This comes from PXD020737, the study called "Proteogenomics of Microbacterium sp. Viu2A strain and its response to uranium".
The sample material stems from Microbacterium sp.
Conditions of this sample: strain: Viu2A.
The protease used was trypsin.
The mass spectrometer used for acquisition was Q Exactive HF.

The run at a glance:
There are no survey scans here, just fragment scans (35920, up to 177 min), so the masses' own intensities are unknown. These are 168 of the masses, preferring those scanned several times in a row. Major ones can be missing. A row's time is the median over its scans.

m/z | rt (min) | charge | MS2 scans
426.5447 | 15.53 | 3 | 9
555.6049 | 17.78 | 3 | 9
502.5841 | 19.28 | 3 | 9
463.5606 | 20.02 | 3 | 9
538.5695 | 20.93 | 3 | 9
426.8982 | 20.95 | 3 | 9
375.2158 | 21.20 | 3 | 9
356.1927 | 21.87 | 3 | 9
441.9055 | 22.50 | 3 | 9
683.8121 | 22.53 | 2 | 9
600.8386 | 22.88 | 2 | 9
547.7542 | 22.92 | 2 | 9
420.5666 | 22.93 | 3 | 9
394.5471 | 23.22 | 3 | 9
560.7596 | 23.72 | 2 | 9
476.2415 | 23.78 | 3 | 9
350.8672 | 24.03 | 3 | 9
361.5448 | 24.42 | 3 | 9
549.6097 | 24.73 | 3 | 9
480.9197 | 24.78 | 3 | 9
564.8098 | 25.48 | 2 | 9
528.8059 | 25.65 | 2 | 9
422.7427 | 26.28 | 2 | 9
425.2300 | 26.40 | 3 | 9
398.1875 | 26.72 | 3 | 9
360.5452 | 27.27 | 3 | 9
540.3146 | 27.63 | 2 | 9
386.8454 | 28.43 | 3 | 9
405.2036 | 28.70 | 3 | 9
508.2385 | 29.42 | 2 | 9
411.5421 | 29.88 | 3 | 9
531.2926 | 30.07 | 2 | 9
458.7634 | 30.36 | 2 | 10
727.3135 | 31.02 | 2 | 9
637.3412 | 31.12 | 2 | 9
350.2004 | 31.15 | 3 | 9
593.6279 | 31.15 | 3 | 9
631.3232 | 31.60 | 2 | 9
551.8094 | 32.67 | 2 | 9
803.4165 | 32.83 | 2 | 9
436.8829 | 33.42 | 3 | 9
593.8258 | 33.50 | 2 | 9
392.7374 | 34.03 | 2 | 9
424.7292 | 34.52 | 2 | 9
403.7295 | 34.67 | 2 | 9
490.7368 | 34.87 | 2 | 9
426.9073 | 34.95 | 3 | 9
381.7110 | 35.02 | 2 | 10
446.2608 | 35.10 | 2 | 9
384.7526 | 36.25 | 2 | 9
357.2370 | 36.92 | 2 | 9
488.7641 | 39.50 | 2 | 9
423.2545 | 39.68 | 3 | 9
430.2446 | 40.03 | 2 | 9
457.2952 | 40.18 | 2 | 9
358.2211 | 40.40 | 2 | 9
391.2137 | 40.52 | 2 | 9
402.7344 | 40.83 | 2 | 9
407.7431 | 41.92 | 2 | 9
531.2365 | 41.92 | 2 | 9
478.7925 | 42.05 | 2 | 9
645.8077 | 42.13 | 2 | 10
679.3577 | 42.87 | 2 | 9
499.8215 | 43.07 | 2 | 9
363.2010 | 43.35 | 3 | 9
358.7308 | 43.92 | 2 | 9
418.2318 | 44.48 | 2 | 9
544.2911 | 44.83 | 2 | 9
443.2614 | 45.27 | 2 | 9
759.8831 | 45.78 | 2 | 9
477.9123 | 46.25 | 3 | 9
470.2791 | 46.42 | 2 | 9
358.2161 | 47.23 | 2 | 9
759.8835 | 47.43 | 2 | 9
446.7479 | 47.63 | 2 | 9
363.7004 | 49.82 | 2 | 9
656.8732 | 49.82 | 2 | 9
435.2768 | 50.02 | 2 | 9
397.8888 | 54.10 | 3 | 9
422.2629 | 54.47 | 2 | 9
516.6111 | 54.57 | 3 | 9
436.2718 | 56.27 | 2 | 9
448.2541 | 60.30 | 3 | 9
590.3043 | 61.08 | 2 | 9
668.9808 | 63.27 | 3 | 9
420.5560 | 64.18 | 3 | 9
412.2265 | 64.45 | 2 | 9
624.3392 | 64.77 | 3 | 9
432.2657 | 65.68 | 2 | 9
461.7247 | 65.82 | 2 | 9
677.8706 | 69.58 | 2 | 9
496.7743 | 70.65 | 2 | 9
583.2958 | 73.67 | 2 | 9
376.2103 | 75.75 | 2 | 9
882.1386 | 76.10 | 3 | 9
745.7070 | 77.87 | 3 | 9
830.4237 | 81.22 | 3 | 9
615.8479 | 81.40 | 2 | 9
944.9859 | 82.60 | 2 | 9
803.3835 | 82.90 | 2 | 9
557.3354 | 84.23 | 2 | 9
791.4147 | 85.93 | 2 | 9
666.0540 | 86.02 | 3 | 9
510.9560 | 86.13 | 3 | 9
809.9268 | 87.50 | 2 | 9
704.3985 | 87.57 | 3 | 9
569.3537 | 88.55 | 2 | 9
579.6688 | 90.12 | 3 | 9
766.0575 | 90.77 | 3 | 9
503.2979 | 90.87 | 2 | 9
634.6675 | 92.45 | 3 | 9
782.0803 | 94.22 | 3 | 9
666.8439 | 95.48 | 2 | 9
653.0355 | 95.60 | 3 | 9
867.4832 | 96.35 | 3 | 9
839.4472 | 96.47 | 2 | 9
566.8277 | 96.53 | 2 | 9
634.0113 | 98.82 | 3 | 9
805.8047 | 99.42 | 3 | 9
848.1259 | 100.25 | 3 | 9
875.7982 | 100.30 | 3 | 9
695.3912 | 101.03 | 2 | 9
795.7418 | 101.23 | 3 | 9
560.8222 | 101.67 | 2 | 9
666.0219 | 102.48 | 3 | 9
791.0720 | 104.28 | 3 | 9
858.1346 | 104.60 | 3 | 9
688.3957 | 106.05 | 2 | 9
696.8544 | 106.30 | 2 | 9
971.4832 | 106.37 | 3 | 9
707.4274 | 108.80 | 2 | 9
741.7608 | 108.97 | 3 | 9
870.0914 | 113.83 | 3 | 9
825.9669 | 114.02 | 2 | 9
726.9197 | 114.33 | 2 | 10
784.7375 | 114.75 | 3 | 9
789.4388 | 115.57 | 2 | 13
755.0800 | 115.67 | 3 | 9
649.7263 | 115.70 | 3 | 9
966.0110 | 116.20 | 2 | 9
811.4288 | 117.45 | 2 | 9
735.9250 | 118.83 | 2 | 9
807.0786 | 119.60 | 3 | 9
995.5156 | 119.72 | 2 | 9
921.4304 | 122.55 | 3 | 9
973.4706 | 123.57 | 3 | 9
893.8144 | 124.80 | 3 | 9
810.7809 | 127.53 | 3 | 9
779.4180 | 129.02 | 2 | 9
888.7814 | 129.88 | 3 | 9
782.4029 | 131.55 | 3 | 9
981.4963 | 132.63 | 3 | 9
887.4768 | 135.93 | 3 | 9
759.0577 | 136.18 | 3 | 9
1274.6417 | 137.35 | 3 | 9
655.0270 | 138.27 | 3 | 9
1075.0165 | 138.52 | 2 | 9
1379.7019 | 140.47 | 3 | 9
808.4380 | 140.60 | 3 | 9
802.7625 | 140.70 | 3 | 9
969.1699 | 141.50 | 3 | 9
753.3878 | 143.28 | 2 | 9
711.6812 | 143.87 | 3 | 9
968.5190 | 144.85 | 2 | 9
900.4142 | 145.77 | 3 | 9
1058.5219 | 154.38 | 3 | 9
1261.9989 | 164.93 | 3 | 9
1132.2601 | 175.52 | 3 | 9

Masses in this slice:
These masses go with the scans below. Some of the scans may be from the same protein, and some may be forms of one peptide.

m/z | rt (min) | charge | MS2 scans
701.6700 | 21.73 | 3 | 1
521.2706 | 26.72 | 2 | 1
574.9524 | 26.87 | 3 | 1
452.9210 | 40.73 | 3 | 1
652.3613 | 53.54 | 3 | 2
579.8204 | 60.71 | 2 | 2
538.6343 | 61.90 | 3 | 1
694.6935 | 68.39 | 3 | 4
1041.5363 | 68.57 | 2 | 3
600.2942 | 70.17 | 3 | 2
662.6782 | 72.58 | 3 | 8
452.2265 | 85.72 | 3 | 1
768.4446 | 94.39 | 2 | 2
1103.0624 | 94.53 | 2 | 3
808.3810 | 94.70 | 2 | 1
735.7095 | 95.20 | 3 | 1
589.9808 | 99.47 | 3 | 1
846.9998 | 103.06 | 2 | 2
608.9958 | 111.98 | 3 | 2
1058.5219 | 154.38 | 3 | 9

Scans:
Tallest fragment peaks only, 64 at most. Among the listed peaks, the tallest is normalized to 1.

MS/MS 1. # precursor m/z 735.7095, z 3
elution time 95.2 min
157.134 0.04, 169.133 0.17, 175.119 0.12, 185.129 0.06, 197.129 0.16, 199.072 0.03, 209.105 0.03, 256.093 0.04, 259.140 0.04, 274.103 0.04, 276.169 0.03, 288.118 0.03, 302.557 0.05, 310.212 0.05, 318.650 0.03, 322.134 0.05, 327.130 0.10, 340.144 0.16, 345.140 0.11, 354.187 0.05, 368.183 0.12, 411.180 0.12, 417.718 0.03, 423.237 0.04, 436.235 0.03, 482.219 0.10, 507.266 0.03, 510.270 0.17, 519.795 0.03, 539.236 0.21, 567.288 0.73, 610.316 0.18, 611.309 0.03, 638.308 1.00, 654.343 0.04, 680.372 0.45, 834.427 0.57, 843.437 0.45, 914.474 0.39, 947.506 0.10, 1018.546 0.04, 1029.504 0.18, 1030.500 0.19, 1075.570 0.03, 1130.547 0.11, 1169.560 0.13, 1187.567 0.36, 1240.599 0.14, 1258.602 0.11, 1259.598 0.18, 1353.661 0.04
Matched peaks: y1 175.12, y2 276.17, y3 423.24, y4 510.27, y5 567.29, y6 680.37, y7 843.44, y8 914.47, y9 1029.50, y10 1130.55, y11 1187.57, y12 1258.60, b3 340.14, b4 411.18, b5 482.22, b6 539.24, b7 638.31, b8(2+) 368.18, b9 834.43, b9(2+) 417.72, b10 947.51, b11 1018.55, b12 1075.57, y2-17 259.14, y11-18 1169.56, y12-18 1240.60, y13-18 1353.66, b3-18 322.13, a7 610.32, internal LA-28 157.13, internal VP-28 169.13, internal LA 185.13, internal VP 197.13, internal HA 209.11, internal GTD-18 256.09, internal GTD 274.10, internal TDA 288.12, internal PVL 310.21, internal AGTD 345.14, y9+i 1030.50
Match: AMHAAGVPVLAGTDAYIGSFTR
Conf.: 99%
From: Amidohydrolase (DC432_14890, A0A2T7VZK8, Microbacterium testaceum)

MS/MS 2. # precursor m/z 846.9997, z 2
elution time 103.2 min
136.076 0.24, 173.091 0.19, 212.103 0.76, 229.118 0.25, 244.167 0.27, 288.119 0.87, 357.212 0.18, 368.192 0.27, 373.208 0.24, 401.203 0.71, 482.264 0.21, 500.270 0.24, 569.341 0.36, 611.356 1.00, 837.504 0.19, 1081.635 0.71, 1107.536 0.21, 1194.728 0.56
Matched peaks: y2 244.17, y7 611.36, y9 837.50, b2 173.09, b3 288.12, b4 401.20, b5 500.27, b5-18 482.26, a4 373.21, internal DL 229.12, internal VIGS 357.21, internal PGAAA 368.19
Match: TADLVIGSVLIPGAAAPK
Conf.: 90%
From: Alanine dehydrogenase (ald, A0AAJ5V9D9, Microbacterium maritypicum)

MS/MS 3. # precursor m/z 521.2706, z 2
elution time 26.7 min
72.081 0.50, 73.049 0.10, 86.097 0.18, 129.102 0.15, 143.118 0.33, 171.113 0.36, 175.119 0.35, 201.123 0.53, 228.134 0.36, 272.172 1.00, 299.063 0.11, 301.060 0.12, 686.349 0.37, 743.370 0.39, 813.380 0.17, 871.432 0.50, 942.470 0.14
Matched peaks: y1 175.12, y6 686.35, y7 743.37, y9 871.43, y10 942.47, b2 171.11, b3 228.13, a2 143.12, immonium V 72.08, immonium L/I 86.10
Match: VAGAGPGLEDR
Conf.: 99%
From: Malate synthase A (aceB, A0ACD4B455, Microbacterium maritypicum)

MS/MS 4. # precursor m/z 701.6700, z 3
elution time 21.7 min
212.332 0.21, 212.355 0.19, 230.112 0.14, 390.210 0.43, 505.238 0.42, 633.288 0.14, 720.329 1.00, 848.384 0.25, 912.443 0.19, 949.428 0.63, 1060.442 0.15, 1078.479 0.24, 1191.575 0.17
Matched peaks: y3 390.21, y4 505.24, y5 633.29, y6 720.33, y7 848.38, y8 949.43, y9 1078.48, y10 1191.58, b9 912.44, internal TQ 230.11
Match: ATKPAEGEQLETQSQDSQR
Conf.: 90%
From: S8 family serine peptidase (PWF71_02620, A0AAJ5VC84, Microbacterium maritypicum)

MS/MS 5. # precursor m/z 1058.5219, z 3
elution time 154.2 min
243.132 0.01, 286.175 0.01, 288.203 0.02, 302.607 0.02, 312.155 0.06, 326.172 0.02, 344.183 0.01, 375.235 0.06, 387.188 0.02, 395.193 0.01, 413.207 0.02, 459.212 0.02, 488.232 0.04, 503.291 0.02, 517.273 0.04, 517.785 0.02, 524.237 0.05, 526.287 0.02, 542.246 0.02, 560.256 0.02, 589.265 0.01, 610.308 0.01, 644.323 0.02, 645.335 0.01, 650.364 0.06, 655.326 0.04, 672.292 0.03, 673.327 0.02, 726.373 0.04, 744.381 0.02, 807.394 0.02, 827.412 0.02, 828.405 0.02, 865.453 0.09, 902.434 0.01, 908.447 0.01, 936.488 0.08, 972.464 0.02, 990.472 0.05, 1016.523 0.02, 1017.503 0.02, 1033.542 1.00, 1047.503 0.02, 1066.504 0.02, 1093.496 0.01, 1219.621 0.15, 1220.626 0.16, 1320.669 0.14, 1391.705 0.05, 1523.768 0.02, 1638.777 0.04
Matched peaks: y2 288.20, y3 375.24, y4 503.29, y5 650.36, y7 865.45, y8 936.49, y9 1033.54, y9(2+) 517.27, y10 1219.62, y10(2+) 610.31, y11 1320.67, y12 1391.71, b4 459.21, b5 560.26, b7 744.38, y9-17 1016.52, b3-18 312.16, b5-18 542.25, b6-18 655.33, b7-18 726.37, b8-18 827.41, b9-18 990.47, b10-18 1047.50, internal LE 243.13, internal TLA 286.18, internal LET-18 326.17, internal LET 344.18, internal TGLD 387.19, y10+i 1220.63
Match: ESLETLATYGVTTGLDMATWPASQFQSLR
Conf.: 90%
From: Amidohydrolase (DC432_14890, A0A2T7VZK8, Microbacterium testaceum)

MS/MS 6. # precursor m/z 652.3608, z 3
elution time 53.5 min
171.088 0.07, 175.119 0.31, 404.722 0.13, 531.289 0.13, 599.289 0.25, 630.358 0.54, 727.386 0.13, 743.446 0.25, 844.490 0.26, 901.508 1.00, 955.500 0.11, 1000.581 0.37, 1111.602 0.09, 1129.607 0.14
Matched peaks: y1 175.12, y4 531.29, y5 630.36, y6 743.45, y7 844.49, y8 901.51, y9 1000.58, y10 1129.61, b6 599.29, b7 727.39, b9 955.50, b11 1111.60, b8-18(2+) 404.72
Match: AGGRQEKVEVGTIVQLDR
Conf.: 99%
From: 50S ribosomal protein L21 (rplU, A0ACD4BAA8, Microbacterium maritypicum)

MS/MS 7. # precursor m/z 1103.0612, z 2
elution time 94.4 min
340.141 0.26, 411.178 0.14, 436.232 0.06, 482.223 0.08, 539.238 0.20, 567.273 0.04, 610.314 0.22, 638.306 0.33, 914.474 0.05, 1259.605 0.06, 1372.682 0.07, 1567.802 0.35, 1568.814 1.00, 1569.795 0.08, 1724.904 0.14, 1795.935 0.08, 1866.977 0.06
The same neutral mass as scan 1, in a different charge state. The peaks in common include scan 1's b3, b4, b5, b6, b7 and y8.
Matched peaks: y8 914.47, y15 1567.80, b3 340.14, b4 411.18, b5 482.22, b6 539.24, b7 638.31, a7 610.31
Match: AMHAAGVPVLAGTDAYIGSFTR
Conf.: 90%
From: Amidohydrolase (DC432_14890, A0A2T7VZK8, Microbacterium testaceum)

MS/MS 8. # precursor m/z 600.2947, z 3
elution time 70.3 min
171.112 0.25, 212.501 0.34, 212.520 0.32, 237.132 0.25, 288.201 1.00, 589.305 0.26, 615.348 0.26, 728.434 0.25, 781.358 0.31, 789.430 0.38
Matched peaks: y2 288.20, y4 589.31, y6 789.43, b2 237.13
Match: VHDNDQTTVTVWDLR
Conf.: 90%
From: Glycosyl transferase (MLI01_17110, A0A4Y4B5A6, Microbacterium maritypicum)

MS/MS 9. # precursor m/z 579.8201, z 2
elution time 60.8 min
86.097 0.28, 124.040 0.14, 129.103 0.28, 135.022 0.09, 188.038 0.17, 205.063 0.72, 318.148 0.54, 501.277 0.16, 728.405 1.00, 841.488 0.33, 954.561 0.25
Matched peaks: y5 501.28, y8 728.41, y9 841.49, y10 954.56, b2 205.06, b3 318.15, immonium L/I 86.10
Match: GM(+15.99)LLGGIAGTPR
Conf.: 90%
From: Alanine dehydrogenase (ald, A0AAJ5V9D9, Microbacterium maritypicum)

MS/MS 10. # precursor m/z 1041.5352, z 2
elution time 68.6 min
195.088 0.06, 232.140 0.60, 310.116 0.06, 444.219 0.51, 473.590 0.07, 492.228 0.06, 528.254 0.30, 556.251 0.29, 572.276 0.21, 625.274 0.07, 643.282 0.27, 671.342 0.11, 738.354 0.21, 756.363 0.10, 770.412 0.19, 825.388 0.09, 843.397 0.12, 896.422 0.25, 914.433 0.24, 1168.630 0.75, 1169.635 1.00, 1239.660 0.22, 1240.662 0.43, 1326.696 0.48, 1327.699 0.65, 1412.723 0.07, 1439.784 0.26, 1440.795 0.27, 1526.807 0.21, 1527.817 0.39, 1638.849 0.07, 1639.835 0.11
Matched peaks: y2 232.14, y4 444.22, y5 572.28, y6 671.34, y7 770.41, y11 1168.63, y12 1239.66, y13 1326.70, y14 1439.78, y15 1526.81, b5 556.25, b6 643.28, b7 756.36, b8 843.40, b9 914.43, b16 1638.85, b6-18 625.27, b7-18 738.35, b8-18 825.39, b9-18 896.42, a5 528.25, internal GH 195.09, internal DGH 310.12, y11+i 1169.64, y13+i 1327.70, y14+i 1440.80, y15+i 1527.82
Match: VFDGHSLSAPTTVVVQPDGR
Conf.: 99%
From: Amidohydrolase (DC432_14890, A0A2T7VZK8, Microbacterium testaceum)

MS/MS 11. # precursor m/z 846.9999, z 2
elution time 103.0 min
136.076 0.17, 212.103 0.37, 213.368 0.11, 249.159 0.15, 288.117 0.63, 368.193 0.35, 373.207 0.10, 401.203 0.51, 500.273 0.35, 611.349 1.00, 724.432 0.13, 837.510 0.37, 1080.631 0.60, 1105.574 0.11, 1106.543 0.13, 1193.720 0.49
The same precursor as scan 2 and at about the same time. Recurring here: that scan's b3, b4, b5, y7 and y9.
Matched peaks: y7 611.35, y8 724.43, y9 837.51, y12 1080.63, y13 1193.72, b3 288.12, b4 401.20, b5 500.27, a4 373.21, internal PGAAA 368.19
Match: TADLVIGSVLIPGAAAPK
Conf.: 90%
From: Alanine dehydrogenase (ald, A0AAJ5V9D9, Microbacterium maritypicum)

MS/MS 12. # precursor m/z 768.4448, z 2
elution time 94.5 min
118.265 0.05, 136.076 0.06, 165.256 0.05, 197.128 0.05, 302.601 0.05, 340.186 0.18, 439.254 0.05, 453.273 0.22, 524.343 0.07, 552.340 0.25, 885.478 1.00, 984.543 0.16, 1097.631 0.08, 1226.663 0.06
Matched peaks: y8 885.48, y9 984.54, y10 1097.63, y11 1226.66, b2 197.13, b4 439.25, b5 552.34, a5 524.34, internal PLE 340.19, internal PLEL 453.27
Match: VPLELVPIEAATQR
Conf.: 90%
From: Transcriptional regulator (F6W70_02555, A0AAD3X316, Microbacterium maritypicum)

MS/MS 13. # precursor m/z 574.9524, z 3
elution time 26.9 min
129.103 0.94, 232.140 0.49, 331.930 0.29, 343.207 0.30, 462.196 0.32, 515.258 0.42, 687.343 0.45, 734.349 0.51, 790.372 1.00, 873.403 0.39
Matched peaks: y2 232.14, y4 462.20, y8 790.37, b6 734.35
Match: LREGYDKASAAVDDGR
Conf.: 90%
From: Anthranilate phosphoribosyltransferase (trpD, A0AAD3X5Z5, Microbacterium maritypicum)

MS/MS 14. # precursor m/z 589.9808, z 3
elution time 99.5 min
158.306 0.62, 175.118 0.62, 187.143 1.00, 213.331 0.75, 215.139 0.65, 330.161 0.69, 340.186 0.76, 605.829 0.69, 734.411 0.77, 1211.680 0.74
Matched peaks: y1 175.12, y6 734.41, y10(2+) 605.83, b2 215.14, b3 330.16, a2 187.14, internal PLE 340.19
Match: ITDLDPLEHGLIFER
Conf.: 90%
From: DNA polymerase III subunit alpha (MLI01_10690, A0A4Y4B7F9, Microbacterium maritypicum)

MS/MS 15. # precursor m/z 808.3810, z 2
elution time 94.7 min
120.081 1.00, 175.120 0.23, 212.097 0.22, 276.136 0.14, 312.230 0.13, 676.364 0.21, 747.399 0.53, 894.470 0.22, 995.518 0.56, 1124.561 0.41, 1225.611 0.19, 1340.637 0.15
Matched peaks: y1 175.12, y6 676.36, y7 747.40, y8 894.47, y9 995.52, y10 1124.56, y11 1225.61, y12 1340.64, b3 276.14, immonium F 120.08
Match: AGFDTETFAATLTDR
Conf.: 99%
From: Metal-dependent hydrolase (F6W70_06660, A0AAD3X4S2, Microbacterium maritypicum)

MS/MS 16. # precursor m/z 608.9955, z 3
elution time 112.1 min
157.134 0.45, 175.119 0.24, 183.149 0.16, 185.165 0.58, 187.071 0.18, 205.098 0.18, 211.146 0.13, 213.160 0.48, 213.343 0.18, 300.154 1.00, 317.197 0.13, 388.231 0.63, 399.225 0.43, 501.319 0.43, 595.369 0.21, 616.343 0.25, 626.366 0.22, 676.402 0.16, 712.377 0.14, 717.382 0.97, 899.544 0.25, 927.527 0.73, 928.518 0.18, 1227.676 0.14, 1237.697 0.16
Matched peaks: y1 175.12, y3 317.20, y4 388.23, y5 501.32, y6 616.34, y7 717.38, y9 927.53, b2 187.07, b3 300.15, b4 399.23, internal PL-28 183.15, internal LV-28 185.17, internal PL 211.15, internal LV 213.16
Match: ADLVLVDGDPLTDIAAAR
Conf.: 99%
From: Amidohydrolase (DC432_14890, A0A2T7VZK8, Microbacterium testaceum)

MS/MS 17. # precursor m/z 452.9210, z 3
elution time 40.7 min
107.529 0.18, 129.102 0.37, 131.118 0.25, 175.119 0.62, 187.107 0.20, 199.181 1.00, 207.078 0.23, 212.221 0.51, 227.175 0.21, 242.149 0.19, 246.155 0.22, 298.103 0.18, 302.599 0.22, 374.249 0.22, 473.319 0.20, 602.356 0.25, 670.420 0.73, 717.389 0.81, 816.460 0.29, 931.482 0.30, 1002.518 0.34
Matched peaks: y1 175.12, y2 246.16, y3 374.25, y4 473.32, y5 602.36, y6 717.39, y7 816.46, y8 931.48, y9 1002.52, b2 227.18, a2 199.18, internal LQ 242.15
Match: ILQADVDEVKAR
Conf.: 99%
From: DNA primase (dnaG, A0ACD4BBE6, Microbacterium maritypicum)

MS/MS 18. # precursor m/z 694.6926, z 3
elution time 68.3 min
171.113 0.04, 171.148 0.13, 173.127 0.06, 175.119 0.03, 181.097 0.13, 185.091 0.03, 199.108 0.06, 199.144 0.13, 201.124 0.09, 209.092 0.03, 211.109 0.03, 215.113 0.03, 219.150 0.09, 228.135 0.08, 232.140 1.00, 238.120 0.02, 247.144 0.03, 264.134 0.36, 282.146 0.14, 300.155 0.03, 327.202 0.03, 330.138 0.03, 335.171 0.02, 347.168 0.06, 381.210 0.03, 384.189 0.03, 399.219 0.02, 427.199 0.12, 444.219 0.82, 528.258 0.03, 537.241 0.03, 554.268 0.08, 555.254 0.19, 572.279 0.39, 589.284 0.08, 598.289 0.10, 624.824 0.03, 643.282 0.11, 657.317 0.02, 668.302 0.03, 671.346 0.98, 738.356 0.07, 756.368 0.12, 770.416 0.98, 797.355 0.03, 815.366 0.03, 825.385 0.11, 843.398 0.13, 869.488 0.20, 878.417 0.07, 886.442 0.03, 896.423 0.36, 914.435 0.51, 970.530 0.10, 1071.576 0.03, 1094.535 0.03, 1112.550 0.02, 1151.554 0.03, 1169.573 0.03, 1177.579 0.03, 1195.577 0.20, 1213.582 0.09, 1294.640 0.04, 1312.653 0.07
Same neutral mass as scan 10, in a different charge state and at about the same time. Recurring here: that scan's b7, b8, b9, y2, y4, y5, y6 and y7.
Matched peaks: y1 175.12, y2 232.14, y3 347.17, y4 444.22, y5 572.28, y6 671.35, y7 770.42, y8 869.49, y9 970.53, y10 1071.58, b2 247.14, b6 643.28, b7 756.37, b8 843.40, b9 914.44, b12 1213.58, b13 1312.65, y2-17 215.11, y3-17 330.14, y5-18 554.27, y5-17 555.25, b7-18 738.36, b8-18 825.39, b9-18 896.42, b11-18 1094.54, b12-18 1195.58, b12-18(2+) 598.29, b13-18 1294.64, a2 219.15, a9 886.44, internal PT-28 171.11, internal VV-28 171.15, internal SL-28 173.13, internal PT-18 181.10, internal PT 199.11, internal VV 199.14, internal SL 201.12, internal VQ 228.14, internal PTT-18 282.15, internal PTT 300.16, internal VVQ 327.20
Match: VFDGHSLSAPTTVVVQPDGR
Conf.: 99%
From: Amidohydrolase (DC432_14890, A0A2T7VZK8, Microbacterium testaceum)

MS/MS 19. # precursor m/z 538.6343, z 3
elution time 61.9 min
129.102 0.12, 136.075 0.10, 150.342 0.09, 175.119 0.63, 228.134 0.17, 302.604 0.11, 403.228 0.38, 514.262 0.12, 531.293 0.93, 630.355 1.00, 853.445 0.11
Compared with scan 6, the neutral mass is about 341.18 Da lighter. The peaks in common include scan 6's y1, y4 and y5.
Matched peaks: y1 175.12, y3 403.23, y4 531.29, y5 630.36, y4-17 514.26, b8-18 853.45, internal VQ 228.13
Match: QEKVEVGTIVQLDR
Conf.: 90%
From: 50S ribosomal protein L21 (rplU, A0ACD4BAA8, Microbacterium maritypicum)

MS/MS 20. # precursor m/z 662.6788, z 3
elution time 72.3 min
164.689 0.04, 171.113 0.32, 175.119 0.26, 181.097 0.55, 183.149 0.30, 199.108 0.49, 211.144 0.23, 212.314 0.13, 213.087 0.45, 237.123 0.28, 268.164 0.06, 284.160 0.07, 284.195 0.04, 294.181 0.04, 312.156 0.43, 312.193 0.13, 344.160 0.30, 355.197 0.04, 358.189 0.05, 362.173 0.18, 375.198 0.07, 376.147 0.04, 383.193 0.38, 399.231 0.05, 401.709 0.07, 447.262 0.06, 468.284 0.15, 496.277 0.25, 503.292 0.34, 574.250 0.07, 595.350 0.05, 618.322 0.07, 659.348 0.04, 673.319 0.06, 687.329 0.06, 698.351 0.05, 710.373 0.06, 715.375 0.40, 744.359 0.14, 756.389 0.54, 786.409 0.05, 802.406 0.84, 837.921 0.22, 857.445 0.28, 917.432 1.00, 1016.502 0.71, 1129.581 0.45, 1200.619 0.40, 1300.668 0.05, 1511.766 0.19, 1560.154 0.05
Matched peaks: y1 175.12, y3 375.20, y4 503.29, y5 618.32, y6 715.38, y6(2+) 358.19, y7 802.41, y7(2+) 401.71, y8 917.43, y9 1016.50, y10 1129.58, y11 1200.62, y14 1511.77, y14(2+) 756.39, y15(2+) 837.92, b2 211.14, b3 312.19, b6 687.33, b7 786.41, b8 857.45, y6-17 698.35, b3-18 294.18, a2 183.15, a3 284.20, internal VA 171.11, internal PT-18 181.10, internal PT 199.11, internal PD 213.09, internal PDV 312.16, internal PTY-18 344.16, internal PTY 362.17, internal PDVA 383.19, internal PDVAL 496.28, internal PTYPD 574.25, internal PTYPDV 673.32
Match: IPTYPDVALVDSPDKAER
Conf.: 99%
From: Amidohydrolase (DC432_14890, A0A2T7VZK8, Microbacterium testaceum)

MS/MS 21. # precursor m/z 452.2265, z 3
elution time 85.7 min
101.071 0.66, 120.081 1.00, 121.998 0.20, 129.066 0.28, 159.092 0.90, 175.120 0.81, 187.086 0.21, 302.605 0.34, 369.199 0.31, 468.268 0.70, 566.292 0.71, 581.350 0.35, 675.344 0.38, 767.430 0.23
Matched peaks: y1 175.12, y3 369.20, y4 468.27, y5 581.35, y6 767.43, b2 129.07, a2 101.07, immonium W 159.09
Match: GADGWTWLVGHR
Conf.: 99%
From: Metal-dependent hydrolase (F6W70_06660, A0AAD3X4S2, Microbacterium maritypicum)

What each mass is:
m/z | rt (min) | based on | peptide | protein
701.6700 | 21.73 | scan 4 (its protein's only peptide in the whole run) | ATKPAEGEQLETQSQDSQR | S8 family serine peptidase (A0AAJ5VC84) (rests on one peptide)
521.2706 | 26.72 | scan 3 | VAGAGPGLEDR | aceB
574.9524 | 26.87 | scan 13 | LREGYDKASAAVDDGR | trpD
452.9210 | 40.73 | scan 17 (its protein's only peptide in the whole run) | ILQADVDEVKAR | dnaG (rests on one peptide)
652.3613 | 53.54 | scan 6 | AGGRQEKVEVGTIVQLDR | rplU
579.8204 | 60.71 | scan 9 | GM(+15.99)LLGGIAGTPR | ald
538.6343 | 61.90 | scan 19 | QEKVEVGTIVQLDR | rplU
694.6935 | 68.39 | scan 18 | VFDGHSLSAPTTVVVQPDGR | Amidohydrolase (A0A2T7VZK8)
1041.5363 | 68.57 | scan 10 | VFDGHSLSAPTTVVVQPDGR | Amidohydrolase (A0A2T7VZK8)
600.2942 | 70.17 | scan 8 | VHDNDQTTVTVWDLR | Glycosyl transferase (A0A4Y4B5A6)
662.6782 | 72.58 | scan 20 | IPTYPDVALVDSPDKAER | Amidohydrolase (A0A2T7VZK8)
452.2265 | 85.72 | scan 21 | GADGWTWLVGHR | Metal-dependent hydrolase (A0AAD3X4S2)
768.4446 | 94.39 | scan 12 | VPLELVPIEAATQR | Transcriptional regulator (A0AAD3X316)
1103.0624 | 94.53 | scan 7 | AMHAAGVPVLAGTDAYIGSFTR | Amidohydrolase (A0A2T7VZK8)
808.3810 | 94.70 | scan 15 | AGFDTETFAATLTDR | Metal-dependent hydrolase (A0AAD3X4S2)
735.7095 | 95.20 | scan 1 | AMHAAGVPVLAGTDAYIGSFTR | Amidohydrolase (A0A2T7VZK8)
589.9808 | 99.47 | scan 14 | ITDLDPLEHGLIFER | DNA polymerase III subunit alpha (A0A4Y4B7F9)
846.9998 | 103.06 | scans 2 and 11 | TADLVIGSVLIPGAAAPK | ald
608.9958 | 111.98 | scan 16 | ADLVLVDGDPLTDIAAAR | Amidohydrolase (A0A2T7VZK8)
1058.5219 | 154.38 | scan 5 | ESLETLATYGVTTGLDMATWPASQFQSLR | Amidohydrolase (A0A2T7VZK8)

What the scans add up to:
- Scans 1, 5, 7, 10, 16, 18 and 20: 5 peptides of Amidohydrolase (DC432_14890, A0A2T7VZK8, Microbacterium testaceum). These scans cover residues 19-38, 76-104, 129-146, 265-286 and 359-376 of its 388 residues.
- Scans 2, 9 and 11: 2 peptides of Alanine dehydrogenase (ald, A0AAJ5V9D9, Microbacterium maritypicum). These scans cover residues 157-168 and 231-248 of its 364 residues.
- Scans 6 and 19: 2 peptides of 50S ribosomal protein L21 (rplU, A0ACD4BAA8, Microbacterium maritypicum). These scans cover residues 8-25 of its 102 residues.
- Scans 15 and 21: 2 peptides of Metal-dependent hydrolase (F6W70_06660, A0AAD3X4S2, Microbacterium maritypicum). These scans cover residues 90-101 and 192-206 of its 288 residues.